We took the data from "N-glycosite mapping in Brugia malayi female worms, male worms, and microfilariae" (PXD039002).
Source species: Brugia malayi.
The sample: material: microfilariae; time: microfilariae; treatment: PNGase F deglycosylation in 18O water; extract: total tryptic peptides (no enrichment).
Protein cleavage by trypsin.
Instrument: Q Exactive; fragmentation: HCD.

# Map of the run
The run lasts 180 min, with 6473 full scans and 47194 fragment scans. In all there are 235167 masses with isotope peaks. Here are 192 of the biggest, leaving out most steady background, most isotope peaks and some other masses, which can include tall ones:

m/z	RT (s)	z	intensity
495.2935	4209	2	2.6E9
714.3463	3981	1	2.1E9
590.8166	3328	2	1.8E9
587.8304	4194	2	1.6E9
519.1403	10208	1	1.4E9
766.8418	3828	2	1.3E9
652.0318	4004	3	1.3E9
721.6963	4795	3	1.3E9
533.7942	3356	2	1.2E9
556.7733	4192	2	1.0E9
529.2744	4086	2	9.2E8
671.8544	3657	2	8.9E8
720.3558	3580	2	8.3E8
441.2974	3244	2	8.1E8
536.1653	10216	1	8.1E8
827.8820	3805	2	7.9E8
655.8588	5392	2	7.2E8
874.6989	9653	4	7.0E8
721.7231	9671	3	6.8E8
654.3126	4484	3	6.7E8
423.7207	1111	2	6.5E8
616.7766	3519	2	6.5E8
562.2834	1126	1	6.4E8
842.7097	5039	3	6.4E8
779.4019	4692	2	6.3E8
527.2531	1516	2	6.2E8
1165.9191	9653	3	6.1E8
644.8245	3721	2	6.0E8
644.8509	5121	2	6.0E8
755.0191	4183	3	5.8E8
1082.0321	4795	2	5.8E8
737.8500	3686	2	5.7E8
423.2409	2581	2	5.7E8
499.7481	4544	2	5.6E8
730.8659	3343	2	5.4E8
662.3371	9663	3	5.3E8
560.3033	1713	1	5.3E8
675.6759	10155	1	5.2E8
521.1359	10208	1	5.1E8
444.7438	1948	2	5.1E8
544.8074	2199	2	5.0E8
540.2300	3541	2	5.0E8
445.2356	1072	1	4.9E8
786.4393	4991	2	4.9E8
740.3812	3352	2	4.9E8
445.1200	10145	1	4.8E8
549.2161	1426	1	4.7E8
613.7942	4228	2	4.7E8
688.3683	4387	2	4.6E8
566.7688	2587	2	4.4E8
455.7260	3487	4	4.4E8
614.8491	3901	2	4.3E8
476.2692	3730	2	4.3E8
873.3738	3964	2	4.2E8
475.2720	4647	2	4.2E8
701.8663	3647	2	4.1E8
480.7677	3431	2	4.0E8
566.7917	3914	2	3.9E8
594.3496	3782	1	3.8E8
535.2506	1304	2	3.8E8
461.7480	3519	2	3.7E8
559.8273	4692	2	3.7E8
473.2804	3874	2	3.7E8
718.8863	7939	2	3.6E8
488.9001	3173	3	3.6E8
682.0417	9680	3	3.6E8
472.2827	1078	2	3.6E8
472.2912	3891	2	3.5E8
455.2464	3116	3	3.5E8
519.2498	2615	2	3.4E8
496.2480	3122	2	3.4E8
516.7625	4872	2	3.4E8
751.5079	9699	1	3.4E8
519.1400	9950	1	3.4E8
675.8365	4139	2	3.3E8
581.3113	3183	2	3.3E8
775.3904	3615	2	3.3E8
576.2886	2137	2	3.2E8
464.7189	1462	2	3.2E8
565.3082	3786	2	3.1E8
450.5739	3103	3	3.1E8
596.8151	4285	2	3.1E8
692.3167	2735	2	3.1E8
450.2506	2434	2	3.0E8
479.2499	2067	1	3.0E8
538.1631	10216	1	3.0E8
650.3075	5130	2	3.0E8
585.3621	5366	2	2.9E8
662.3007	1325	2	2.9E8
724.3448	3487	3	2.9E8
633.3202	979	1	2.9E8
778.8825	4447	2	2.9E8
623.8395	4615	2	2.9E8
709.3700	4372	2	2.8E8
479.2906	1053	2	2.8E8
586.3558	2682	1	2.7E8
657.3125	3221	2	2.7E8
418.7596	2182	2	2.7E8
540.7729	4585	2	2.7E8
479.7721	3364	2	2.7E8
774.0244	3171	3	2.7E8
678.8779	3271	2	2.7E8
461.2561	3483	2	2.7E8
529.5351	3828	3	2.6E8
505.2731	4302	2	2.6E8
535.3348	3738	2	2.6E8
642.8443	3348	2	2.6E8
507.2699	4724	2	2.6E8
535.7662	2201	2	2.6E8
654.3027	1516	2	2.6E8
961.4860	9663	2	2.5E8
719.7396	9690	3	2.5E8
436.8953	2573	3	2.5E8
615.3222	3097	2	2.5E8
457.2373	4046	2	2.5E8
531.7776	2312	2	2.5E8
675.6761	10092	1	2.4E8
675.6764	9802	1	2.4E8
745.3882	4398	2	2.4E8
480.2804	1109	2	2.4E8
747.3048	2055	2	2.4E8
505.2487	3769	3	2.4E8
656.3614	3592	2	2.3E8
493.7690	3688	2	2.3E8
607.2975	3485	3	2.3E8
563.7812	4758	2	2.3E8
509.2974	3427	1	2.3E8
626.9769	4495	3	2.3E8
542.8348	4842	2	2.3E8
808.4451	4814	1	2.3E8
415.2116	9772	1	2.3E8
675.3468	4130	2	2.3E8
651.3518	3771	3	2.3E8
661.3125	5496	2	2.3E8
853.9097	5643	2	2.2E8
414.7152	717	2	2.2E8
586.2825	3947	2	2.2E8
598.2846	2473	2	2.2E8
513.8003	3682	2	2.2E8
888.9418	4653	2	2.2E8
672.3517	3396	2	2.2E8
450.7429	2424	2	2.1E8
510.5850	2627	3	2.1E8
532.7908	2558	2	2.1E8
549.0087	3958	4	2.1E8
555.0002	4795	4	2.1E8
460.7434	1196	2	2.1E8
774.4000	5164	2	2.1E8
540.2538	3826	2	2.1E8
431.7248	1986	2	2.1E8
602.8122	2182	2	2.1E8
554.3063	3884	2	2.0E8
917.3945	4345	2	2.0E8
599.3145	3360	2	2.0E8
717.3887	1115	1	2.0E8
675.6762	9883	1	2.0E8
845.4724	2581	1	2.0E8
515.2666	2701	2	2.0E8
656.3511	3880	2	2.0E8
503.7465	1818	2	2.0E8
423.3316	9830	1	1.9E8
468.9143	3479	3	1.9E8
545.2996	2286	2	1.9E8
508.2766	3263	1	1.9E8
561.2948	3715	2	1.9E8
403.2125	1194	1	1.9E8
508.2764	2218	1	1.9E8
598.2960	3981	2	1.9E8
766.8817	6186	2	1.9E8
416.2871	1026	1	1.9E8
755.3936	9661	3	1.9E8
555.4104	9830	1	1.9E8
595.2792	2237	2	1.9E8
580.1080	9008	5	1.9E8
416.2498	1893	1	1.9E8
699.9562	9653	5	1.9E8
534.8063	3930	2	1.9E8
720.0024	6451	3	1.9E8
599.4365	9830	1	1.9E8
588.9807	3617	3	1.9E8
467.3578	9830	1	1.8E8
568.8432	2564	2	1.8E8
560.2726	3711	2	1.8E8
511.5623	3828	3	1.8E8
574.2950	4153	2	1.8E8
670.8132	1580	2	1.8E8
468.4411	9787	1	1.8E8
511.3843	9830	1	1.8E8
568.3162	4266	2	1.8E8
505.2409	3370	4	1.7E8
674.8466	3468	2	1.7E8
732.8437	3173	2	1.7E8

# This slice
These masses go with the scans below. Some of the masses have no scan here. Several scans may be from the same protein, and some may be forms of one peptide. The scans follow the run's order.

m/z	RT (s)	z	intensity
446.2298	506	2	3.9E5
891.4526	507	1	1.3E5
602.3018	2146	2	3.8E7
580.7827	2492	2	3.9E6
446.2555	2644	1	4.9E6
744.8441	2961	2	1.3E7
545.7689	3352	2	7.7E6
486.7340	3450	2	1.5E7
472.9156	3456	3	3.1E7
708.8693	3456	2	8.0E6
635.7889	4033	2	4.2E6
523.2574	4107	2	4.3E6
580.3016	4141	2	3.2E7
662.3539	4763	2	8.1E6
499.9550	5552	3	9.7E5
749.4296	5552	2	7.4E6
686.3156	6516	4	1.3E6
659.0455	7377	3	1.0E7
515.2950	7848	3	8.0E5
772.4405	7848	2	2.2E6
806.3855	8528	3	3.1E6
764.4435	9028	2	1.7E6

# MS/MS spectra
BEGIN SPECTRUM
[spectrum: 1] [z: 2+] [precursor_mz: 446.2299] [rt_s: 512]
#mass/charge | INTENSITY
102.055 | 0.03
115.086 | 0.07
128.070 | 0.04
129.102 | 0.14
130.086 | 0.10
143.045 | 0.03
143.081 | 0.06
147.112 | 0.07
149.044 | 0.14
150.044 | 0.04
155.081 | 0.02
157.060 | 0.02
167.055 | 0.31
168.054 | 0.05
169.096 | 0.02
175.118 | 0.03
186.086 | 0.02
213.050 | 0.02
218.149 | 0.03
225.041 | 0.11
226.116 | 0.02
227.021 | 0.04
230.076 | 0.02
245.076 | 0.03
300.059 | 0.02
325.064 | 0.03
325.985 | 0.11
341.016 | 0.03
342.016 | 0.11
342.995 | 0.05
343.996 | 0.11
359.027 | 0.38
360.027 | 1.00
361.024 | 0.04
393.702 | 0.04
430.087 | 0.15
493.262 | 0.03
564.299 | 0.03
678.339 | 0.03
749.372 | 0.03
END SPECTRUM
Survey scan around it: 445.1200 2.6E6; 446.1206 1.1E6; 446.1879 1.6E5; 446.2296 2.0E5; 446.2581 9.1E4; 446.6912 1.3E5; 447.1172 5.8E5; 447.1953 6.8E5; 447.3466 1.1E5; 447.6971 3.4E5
Marked peaks:
115.086  a2
129.102  y1-18
130.086  y1-17
143.081  b2
147.112  y1
493.262  y5
564.299  y6
678.339  y7
749.372  y8
Peptide candidates:
  AAANAASSTK	highly likely, 90%
From: BMA-LARP-1, isoform h (Bma-larp-1, A0A1P6C4H4)

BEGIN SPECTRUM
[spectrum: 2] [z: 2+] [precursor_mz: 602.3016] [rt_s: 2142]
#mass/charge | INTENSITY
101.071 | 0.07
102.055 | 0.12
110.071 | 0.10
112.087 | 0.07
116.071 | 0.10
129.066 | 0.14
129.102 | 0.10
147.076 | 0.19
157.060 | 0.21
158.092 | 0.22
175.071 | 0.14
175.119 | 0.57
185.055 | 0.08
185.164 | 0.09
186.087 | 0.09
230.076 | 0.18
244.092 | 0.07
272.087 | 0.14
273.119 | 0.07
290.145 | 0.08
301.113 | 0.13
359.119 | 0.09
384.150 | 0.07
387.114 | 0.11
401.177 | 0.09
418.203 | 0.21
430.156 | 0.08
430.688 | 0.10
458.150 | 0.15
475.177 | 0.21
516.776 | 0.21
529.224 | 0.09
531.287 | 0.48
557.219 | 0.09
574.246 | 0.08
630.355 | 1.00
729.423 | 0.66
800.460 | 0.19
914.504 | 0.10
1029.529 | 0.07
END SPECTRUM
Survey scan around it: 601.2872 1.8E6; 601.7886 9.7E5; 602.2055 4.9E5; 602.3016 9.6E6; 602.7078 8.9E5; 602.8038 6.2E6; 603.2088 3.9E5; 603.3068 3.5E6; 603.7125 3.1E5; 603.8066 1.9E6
Marked peaks:
101.071  Q immonium
112.087  R-17 immonium
147.076  a2
157.060  b2-18
158.092  y1-17
175.071  b2
175.119  y1
186.087  int. NA
230.076  int. DN
244.092  int. QD
272.087  b3-18
273.119  y2-17
290.145  y2
301.113  int. DNA
387.114  b4-17
401.177  y3-17
418.203  y3
458.150  b5-17
475.177  b5
531.287  y4
557.219  b6-17
574.246  b6
630.355  y5
729.423  y6
800.460  y7
914.504  y8
1029.529  y9
Peptide candidates:
  SSDNAVVIQDR	almost certain, 99%
From: Adenosine 5'-monophosphoramidase HINT3 (bma-hint-3, A0A0I9N5X2)

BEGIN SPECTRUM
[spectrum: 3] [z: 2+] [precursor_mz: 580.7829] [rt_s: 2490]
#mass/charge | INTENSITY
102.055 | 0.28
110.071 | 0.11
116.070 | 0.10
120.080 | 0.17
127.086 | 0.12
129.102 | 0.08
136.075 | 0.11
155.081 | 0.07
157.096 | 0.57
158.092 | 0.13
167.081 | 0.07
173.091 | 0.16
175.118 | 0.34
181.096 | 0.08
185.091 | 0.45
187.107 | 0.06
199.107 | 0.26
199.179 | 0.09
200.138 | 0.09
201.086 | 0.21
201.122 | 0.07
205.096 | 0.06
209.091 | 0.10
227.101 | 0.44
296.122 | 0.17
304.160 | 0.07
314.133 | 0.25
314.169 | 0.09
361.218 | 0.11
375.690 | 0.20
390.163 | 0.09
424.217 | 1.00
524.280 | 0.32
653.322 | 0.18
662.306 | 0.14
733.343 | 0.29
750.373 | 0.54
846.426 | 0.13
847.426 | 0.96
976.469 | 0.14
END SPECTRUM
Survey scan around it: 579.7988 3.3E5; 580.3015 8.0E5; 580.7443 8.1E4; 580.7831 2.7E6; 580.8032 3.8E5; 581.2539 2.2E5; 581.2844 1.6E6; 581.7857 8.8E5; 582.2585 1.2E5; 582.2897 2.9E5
Marked peaks:
102.055  E immonium
136.075  Y immonium
157.096  a2
158.092  y1-17
167.081  b2-18
175.118  y1
185.091  b2
187.107  int. SV
199.107  int. PE-28
209.091  int. PE-18
227.101  int. PE
296.122  b3-18
314.133  b3
361.218  y3
375.690  y6^2
390.163  int. PEY
424.217  y7^2
524.280  y4
653.322  y5
733.343  y6-17
750.373  y6
847.426  y7
976.469  y8
Peptide candidates:
  SPEPPEYSVR	almost certain, 99%
From: MICOS complex subunit (Bma-moma-1, A0A0J9Y090)

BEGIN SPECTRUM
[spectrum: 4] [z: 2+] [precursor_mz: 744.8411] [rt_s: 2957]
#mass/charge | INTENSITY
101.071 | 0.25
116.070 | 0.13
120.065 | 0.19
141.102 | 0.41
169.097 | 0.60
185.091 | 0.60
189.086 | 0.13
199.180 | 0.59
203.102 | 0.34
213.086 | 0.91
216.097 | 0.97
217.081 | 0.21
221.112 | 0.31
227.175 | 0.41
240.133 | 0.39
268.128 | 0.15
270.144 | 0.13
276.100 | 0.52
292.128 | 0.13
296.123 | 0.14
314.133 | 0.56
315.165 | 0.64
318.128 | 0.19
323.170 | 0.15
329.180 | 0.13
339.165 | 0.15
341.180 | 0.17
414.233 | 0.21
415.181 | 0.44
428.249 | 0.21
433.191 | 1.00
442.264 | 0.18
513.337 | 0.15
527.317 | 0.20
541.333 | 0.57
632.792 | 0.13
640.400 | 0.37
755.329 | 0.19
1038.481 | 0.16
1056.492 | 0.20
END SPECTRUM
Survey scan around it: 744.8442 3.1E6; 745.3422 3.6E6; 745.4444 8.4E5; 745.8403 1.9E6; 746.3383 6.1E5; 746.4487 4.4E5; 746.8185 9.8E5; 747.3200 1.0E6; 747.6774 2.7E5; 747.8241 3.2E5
Marked peaks:
101.071  Q immonium
120.065  y1
189.086  b2
203.102  y2-18
221.112  y2
240.133  int. PAA
268.128  b3-18
270.144  int. TPA
296.123  int. PDT-18
314.133  int. PDT
318.128  y3-18
339.165  b4-18
341.180  int. TPAA
415.181  y4-18
433.191  y4
1038.481  b11-18
1056.492  b11
Peptide candidates:
  STPAATGQNDLPDTT	highly likely, 90%
From: Adenosine 5'-monophosphoramidase HINT3 (bma-hint-3, A0A0I9N5X2)

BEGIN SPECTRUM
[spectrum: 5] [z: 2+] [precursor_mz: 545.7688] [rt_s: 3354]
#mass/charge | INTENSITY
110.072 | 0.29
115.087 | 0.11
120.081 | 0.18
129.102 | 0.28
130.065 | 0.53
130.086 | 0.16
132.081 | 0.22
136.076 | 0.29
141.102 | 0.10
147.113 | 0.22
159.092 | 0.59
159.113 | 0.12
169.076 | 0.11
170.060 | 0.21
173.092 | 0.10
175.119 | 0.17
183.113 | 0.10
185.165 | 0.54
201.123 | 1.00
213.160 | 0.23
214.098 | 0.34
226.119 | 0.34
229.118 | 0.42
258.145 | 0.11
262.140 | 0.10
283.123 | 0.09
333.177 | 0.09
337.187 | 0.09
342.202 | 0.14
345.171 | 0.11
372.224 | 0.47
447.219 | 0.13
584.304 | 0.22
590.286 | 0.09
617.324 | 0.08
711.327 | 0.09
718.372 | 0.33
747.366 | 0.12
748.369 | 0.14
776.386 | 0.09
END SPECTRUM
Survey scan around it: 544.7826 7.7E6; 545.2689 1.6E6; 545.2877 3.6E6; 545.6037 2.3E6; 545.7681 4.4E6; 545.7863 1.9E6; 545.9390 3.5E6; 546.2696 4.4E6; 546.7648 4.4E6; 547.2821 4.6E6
Marked peaks:
129.102  y1-18
130.086  y1-17
147.113  y1
159.092  W immonium
262.140  y2
333.177  y3
345.171  a2
447.219  y4
617.324  y6
718.372  y7
Peptide candidates:
  WWTAVNADK	almost certain, 99%
From: MICOS complex subunit (Bma-moma-1, A0A0J9Y090)
Another precursor seems to contribute: DLLYPDPQK, charge 2, m/z 544.78; its peaks: b2 229.118, b3 342.202, y3 372.224, y5 584.304, y6 747.366

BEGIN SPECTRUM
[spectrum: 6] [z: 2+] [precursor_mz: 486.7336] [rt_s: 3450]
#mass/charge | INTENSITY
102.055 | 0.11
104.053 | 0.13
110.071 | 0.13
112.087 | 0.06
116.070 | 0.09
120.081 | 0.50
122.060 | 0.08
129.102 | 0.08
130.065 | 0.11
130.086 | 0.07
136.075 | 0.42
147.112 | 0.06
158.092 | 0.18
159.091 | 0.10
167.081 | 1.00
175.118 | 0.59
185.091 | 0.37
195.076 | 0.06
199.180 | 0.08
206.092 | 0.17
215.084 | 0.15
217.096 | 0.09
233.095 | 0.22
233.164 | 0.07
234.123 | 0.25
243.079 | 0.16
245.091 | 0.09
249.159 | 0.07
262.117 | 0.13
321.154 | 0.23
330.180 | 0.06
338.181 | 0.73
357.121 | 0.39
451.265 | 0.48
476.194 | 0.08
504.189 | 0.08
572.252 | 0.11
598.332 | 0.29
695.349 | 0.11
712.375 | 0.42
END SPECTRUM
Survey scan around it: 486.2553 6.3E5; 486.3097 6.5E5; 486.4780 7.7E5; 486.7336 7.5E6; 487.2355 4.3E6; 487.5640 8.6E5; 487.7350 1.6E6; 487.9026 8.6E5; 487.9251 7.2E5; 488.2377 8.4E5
Marked peaks:
102.055  a1
104.053  M immonium
112.087  R-17 immonium
120.081  F immonium
136.075  Y immonium
158.092  y1-17
175.118  y1
233.095  a2
234.123  int. NF-28
243.079  b2-18
262.117  int. NF
321.154  y2-17
338.181  y2
357.121  b3-18
451.265  y3
504.189  b4-18
598.332  y4
695.349  y5-17
712.375  y5
Peptide candidates:
  EMNFIYR	almost certain, 99%
From: Adenosine 5'-monophosphoramidase HINT3 (bma-hint-3, A0A0I9N5X2)

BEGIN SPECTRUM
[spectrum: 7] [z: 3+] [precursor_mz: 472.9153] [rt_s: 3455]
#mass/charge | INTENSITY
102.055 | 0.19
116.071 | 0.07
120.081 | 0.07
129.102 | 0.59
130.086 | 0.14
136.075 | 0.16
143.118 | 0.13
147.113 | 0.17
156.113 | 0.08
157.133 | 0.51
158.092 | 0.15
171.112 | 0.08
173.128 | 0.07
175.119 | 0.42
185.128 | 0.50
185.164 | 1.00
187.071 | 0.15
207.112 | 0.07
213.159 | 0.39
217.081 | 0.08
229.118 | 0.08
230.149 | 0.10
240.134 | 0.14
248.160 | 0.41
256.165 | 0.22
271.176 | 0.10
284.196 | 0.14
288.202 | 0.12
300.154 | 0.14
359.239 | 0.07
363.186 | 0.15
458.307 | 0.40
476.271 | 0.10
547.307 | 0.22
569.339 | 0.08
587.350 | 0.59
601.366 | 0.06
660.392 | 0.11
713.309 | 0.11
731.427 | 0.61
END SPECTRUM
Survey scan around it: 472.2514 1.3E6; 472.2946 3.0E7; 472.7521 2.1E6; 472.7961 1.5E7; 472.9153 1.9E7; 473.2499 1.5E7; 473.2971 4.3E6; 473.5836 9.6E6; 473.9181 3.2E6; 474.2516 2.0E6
Marked peaks:
102.055  a1
158.092  y1-17
175.119  y1
230.149  a2
240.134  b2-18
271.176  y2-17
284.196  int. GLL
288.202  y2
300.154  int. EGL
458.307  y4
569.339  y5-18
587.350  y5
713.309  b7-18
Peptide candidates:
  EKGEADTVEGLLR	highly likely, 90%
From: Adenosine 5'-monophosphoramidase HINT3 (bma-hint-3, A0A0I9N5X2)

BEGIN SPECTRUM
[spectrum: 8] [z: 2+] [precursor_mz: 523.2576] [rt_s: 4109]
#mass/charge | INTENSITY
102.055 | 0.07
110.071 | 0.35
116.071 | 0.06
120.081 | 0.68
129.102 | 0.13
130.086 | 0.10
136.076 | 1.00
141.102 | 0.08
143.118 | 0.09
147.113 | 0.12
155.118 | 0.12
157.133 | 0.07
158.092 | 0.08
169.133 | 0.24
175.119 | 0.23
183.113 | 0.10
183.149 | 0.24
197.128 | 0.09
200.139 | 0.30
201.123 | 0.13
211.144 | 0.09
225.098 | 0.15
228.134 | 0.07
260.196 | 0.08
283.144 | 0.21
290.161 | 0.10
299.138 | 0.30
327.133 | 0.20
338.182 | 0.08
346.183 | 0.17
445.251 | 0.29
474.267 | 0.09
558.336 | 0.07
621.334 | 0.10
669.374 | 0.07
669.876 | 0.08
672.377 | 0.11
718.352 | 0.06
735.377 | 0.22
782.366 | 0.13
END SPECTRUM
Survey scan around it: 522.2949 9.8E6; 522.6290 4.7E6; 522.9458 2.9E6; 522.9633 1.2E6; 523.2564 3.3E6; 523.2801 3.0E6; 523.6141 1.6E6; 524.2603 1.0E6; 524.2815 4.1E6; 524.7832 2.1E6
Marked peaks:
102.055  E immonium
120.081  F immonium
136.076  Y immonium
158.092  y1-17
175.119  y1
283.144  a2
474.267  y4
621.334  y5
718.352  y6-17
735.377  y6
Peptide candidates:
  FYNFGLER	highly likely, 90%
From: BMA-LARP-1, isoform h (Bma-larp-1, A0A1P6C4H4)

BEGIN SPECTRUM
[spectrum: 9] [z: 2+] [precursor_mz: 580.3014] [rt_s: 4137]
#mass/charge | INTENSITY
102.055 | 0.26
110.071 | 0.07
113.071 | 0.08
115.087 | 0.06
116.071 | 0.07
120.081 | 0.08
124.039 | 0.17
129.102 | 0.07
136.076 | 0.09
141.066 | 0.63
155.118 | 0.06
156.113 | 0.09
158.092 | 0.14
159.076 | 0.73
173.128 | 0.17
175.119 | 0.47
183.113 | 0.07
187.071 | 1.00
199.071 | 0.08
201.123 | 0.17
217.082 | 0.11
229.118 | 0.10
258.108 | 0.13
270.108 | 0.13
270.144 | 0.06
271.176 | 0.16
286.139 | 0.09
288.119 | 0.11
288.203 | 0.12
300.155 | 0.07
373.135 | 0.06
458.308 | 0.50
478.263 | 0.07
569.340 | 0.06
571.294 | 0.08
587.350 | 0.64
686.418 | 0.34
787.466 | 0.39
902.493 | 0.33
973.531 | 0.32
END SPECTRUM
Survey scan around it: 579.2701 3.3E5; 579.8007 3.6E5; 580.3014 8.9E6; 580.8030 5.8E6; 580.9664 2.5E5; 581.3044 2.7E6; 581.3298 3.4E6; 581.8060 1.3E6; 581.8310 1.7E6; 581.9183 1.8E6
Compared with scan 7, this peptide measures about 257.14 Da lighter. Shared peaks include scan 7's y1, y2, y4 and y5.
Marked peaks:
102.055  E immonium
158.092  y1-17
159.076  a2
173.128  int. TV-28
175.119  y1
183.113  int. TV-18
187.071  b2
199.071  int. DT-18
201.123  int. TV
217.082  int. DT
229.118  int. VE
258.108  b3
270.108  int. ADT-18
271.176  y2-17
286.139  int. VEG
288.119  int. ADT
288.203  y2
300.155  int. EGL
373.135  b4
458.308  y4
478.263  y9-18^2
569.340  y5-18
571.294  precursor-18^2
587.350  y5
686.418  y6
787.466  y7
902.493  y8
973.531  y9
Peptide candidates:
  GEADTVEGLLR	almost certain, 99%
From: Adenosine 5'-monophosphoramidase HINT3 (bma-hint-3, A0A0I9N5X2)

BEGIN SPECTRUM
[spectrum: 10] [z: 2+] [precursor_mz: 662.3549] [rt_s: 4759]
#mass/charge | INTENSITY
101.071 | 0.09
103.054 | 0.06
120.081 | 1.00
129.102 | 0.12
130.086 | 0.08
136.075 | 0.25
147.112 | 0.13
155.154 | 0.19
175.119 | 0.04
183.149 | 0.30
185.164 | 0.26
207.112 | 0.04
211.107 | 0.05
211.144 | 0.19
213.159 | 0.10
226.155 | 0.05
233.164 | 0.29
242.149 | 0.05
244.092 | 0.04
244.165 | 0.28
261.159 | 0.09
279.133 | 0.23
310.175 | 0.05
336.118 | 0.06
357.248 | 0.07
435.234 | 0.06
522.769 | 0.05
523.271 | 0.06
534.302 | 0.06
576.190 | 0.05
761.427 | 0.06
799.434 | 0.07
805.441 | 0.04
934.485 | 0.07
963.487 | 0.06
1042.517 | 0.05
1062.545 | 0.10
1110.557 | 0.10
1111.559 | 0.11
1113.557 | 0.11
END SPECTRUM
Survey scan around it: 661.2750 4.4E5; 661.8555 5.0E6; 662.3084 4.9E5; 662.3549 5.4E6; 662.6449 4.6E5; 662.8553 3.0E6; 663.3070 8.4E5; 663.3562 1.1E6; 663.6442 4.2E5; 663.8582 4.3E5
Marked peaks:
101.071  Q immonium
120.081  F immonium
129.102  y1-18
130.086  y1-17
136.075  Y immonium
147.112  y1
183.149  int. LP-28
211.144  int. LP
226.155  y2-18
233.164  a2
242.149  int. LQ
244.165  y2
261.159  b2
336.118  int. DYG
357.248  y3
522.769  y9-18^2
523.271  y9-18^2+i
805.441  y7
934.485  y8
1062.545  y9
Peptide candidates:
  FLQEDYGLLPK with an M+1 precursor	almost certain, 99%
From: MICOS complex subunit (Bma-moma-1, A0A0J9Y090)

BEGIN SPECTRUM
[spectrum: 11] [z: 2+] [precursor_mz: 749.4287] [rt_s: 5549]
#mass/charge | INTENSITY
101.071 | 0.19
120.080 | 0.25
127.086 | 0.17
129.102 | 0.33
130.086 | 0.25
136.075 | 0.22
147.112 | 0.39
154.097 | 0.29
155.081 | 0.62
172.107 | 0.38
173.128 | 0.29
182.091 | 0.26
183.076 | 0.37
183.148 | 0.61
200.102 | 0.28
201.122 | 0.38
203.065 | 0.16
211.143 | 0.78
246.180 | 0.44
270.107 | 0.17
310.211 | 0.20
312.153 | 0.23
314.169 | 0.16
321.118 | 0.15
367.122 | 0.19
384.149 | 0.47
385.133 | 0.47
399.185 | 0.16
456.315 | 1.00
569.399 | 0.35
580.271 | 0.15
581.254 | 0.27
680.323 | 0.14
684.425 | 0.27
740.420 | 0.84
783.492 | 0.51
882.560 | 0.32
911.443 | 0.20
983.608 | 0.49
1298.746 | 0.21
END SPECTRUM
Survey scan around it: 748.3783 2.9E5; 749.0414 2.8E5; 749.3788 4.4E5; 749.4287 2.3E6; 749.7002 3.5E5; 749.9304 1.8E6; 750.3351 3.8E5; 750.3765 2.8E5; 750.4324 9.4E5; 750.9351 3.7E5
Marked peaks:
101.071  a1
129.102  y1-18
130.086  y1-17
147.112  y1
172.107  a2
173.128  int. TV-28
182.091  b2-18
183.076  b2-17
183.148  int. LP-28
200.102  b2
201.122  int. TV
203.065  int. SD
211.143  int. LP
246.180  y2
270.107  b3-17
310.211  int. PLV
314.169  int. VVD
384.149  b4-18
385.133  b4-17
456.315  y4
569.399  y5
684.425  y6
740.420  precursor-18^2
783.492  y7
882.560  y8
911.443  b9-18
983.608  y9
1298.746  y12
Peptide candidates:
  QASDLTVVDLPLVK	almost certain, 99%
From: Adenosine 5'-monophosphoramidase HINT3 (bma-hint-3, A0A0I9N5X2)

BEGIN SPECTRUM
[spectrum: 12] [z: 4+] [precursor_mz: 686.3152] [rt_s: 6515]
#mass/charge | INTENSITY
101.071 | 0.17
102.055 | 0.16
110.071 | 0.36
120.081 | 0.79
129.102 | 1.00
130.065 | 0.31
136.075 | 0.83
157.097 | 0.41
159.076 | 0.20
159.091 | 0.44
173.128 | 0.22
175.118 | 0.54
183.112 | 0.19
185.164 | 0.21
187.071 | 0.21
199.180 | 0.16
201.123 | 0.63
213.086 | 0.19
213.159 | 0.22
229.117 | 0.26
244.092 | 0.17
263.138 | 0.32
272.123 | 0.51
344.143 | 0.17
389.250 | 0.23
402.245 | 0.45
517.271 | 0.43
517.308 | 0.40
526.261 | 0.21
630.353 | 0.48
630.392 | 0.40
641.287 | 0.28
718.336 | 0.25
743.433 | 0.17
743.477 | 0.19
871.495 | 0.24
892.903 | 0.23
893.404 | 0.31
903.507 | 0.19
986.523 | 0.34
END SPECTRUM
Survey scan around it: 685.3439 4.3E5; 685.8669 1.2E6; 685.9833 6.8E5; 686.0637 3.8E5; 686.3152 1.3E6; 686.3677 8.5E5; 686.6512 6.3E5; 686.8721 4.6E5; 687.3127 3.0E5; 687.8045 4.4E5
Marked peaks: none
Peptide candidates: no peptide assigned
Seems to contain ions of: GVDLDQLLDLNR, charge 2, m/z 685.87; its peaks: b2 157.097, y1 175.118, b3 272.123, y3 402.245, y4 517.271, y5 630.353, y7 871.495, y8 986.523

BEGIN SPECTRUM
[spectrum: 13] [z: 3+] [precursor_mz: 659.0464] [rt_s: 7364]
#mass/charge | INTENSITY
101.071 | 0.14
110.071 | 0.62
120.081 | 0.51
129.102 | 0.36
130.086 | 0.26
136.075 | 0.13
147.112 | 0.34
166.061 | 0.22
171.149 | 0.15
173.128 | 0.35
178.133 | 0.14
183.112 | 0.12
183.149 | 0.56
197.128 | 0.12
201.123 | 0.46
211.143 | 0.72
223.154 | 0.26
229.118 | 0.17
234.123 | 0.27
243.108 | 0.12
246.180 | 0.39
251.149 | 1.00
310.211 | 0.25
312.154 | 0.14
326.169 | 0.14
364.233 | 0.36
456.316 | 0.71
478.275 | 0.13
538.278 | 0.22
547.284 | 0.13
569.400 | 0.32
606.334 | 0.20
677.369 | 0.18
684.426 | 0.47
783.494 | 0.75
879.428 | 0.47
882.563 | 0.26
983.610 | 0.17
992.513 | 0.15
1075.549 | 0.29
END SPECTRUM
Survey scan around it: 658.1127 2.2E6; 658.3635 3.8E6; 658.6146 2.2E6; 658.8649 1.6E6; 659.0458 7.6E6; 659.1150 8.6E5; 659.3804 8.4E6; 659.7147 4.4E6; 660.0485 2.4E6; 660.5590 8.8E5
Compared with scan 11, this peptide measures about 477.27 Da heavier. The peaks in common include scan 11's y1, y2, y4, y5, y6, y7, y8 and y9. Moved by the same mass: scan 11's b2 to 677.369 (b6 here).
Marked peaks:
101.071  Q immonium
110.071  H immonium
129.102  y1-18
130.086  y1-17
147.112  y1
173.128  int. TV-28
183.112  int. TV-18
183.149  int. LP-28
201.123  int. TV
211.143  int. LP
223.154  a2
229.118  int. DL
243.108  int. NQ
246.180  y2
251.149  b2
310.211  int. PLV
326.169  int. DLP
364.233  b3
456.316  y4
478.275  b4
538.278  b10-18^2
547.284  b10^2
569.400  y5
606.334  b5
677.369  b6
684.426  y6
783.494  y7
879.428  b8
882.563  y8
983.610  y9
992.513  b9
1075.549  b10-18
Peptide candidates:
  LHINQASDLTVVDLPLVK	almost certain, 99%
From: Adenosine 5'-monophosphoramidase HINT3 (bma-hint-3, A0A0I9N5X2)

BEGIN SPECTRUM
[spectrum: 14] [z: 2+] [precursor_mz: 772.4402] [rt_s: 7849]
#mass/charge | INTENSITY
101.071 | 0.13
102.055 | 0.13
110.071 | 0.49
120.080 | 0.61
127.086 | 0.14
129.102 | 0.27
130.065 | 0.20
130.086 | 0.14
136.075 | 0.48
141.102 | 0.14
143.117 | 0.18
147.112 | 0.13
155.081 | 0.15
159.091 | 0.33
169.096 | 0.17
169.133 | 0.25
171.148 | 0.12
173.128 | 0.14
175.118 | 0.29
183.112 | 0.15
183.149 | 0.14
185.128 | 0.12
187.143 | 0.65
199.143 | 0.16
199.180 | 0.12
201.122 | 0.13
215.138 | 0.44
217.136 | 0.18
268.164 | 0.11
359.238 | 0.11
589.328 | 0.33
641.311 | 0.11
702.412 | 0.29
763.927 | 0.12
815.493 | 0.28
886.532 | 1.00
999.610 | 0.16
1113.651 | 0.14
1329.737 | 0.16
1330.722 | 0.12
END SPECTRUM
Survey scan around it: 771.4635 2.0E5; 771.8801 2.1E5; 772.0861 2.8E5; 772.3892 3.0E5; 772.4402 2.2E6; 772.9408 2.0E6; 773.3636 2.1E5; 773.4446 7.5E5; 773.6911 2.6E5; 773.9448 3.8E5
Marked peaks:
102.055  E immonium
175.118  y1
185.128  int. IA
187.143  a2
215.138  b2
359.238  y3
589.328  y5
641.311  b6-17
702.412  y6
763.927  precursor-17^2
815.493  y7
886.532  y8
999.610  y9
1113.651  y10
1329.737  y12
Peptide candidates:
  TLTDNIALITEALR	almost certain, 99%
From: BMA-LARP-1, isoform h (Bma-larp-1, A0A1P6C4H4)

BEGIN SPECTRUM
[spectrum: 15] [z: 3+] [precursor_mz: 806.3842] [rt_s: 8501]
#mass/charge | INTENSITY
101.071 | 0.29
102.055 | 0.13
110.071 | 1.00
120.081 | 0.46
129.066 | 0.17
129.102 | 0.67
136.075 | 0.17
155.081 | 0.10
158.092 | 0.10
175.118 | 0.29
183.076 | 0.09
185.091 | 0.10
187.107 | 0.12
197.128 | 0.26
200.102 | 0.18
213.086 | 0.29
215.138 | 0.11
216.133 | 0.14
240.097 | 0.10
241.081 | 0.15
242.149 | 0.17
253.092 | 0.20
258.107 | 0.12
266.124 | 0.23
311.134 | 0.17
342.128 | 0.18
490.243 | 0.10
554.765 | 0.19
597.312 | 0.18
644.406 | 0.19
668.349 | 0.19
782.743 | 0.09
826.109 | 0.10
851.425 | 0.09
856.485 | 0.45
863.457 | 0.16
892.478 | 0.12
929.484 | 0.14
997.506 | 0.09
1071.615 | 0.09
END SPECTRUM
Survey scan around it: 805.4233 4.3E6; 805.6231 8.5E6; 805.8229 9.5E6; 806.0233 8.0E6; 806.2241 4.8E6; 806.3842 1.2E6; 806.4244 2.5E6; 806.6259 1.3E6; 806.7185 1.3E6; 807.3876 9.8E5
Marked peaks:
101.071  a2
102.055  E immonium
110.071  H immonium
120.081  F immonium
129.066  b2
158.092  y1-17
175.118  y1
242.149  int. LAG
266.124  b3
342.128  int. PED
597.312  y5
668.349  y6
997.506  y9
Peptide candidates:
  AGHAVQEDSPEDLADTLAGFAFR	highly likely, 90%
From: Protein phosphatase methylesterase 1 (Bm1819, A0A0J9XSV4)

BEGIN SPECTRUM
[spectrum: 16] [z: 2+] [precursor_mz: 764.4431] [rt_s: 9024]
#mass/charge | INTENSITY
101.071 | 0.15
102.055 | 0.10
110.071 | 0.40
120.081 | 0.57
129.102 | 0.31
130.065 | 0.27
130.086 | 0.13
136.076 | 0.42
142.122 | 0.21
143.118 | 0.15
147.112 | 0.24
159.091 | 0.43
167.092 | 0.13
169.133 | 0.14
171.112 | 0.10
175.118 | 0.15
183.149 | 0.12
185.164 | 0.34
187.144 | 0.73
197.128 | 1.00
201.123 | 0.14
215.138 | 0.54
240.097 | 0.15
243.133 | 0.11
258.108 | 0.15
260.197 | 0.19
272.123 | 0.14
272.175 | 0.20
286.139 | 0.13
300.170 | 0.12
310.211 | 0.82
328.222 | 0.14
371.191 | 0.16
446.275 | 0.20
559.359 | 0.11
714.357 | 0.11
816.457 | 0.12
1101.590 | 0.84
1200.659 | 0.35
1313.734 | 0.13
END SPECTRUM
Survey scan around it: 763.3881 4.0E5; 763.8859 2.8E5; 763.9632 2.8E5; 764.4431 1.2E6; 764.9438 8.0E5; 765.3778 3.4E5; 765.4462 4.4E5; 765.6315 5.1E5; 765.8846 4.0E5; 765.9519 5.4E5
Marked peaks:
101.071  Q immonium
102.055  E immonium
129.102  y1-18
130.086  y1-17
147.112  y1
159.091  W immonium
187.144  a2
197.128  b2-18
215.138  b2
240.097  int. EQ-18
243.133  int. IE
258.108  int. EQ
260.197  y2
272.123  int. VGD
272.175  int. LW-28
286.139  int. GDI
300.170  int. LW
310.211  b3-18
328.222  b3
371.191  int. IEQ
446.275  y3
559.359  y4
816.457  y6
1101.590  y9
1200.659  y10
1313.734  y11
Peptide candidates:
  ITLVGDIEQLWLK	almost certain, 99%
From: Bm6858 (Bma-mrps-25.1, A0A0J9Y3F8)

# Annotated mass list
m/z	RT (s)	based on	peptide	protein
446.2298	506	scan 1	AAANAASSTK	Bma-larp-1
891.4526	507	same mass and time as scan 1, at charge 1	AAANAASSTK	Bma-larp-1
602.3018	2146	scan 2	SSDNAVVIQDR	bma-hint-3
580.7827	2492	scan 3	SPEPPEYSVR	Bma-moma-1
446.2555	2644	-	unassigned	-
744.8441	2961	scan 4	STPAATGQNDLPDTT	bma-hint-3
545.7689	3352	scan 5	WWTAVNADK	Bma-moma-1
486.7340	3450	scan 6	EMNFIYR	bma-hint-3
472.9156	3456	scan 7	EKGEADTVEGLLR	bma-hint-3
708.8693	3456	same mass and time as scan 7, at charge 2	EKGEADTVEGLLR	bma-hint-3
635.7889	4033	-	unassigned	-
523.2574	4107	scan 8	FYNFGLER	Bma-larp-1
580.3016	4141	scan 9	GEADTVEGLLR	bma-hint-3
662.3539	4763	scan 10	FLQEDYGLLPK with an M+1 precursor	Bma-moma-1
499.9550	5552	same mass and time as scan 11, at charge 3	QASDLTVVDLPLVK	bma-hint-3
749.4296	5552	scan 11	QASDLTVVDLPLVK	bma-hint-3
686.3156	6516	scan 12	unassigned	-
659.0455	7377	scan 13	LHINQASDLTVVDLPLVK	bma-hint-3
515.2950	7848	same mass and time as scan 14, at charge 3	TLTDNIALITEALR	Bma-larp-1
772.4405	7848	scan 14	TLTDNIALITEALR	Bma-larp-1
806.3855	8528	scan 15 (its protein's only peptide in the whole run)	AGHAVQEDSPEDLADTLAGFAFR	Protein phosphatase methylesterase 1 (A0A0J9XSV4) (rests on one peptide)
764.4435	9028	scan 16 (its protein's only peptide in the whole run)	ITLVGDIEQLWLK	Bma-mrps-25.1 (rests on one peptide)

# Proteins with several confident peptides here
- Scans 1, 8 and 14: 3 peptides of BMA-LARP-1, isoform h (Bma-larp-1, A0A1P6C4H4). These scans cover residues 916-929, 1293-1302 and 1464-1471 of its 1557 residues.
- Scans 2, 4, 6, 7, 9, 11 and 13: 7 peptides of Adenosine 5'-monophosphoramidase HINT3 (bma-hint-3, A0A0I9N5X2). These scans cover residues 24-34, 48-65, 81-93, 117-123 and 161-175 of its 175 residues.
- Scans 3, 5 and 10: 3 peptides of MICOS complex subunit (Bma-moma-1, A0A0J9Y090). These scans cover residues 110-118, 195-205 and 269-278 of its 288 residues.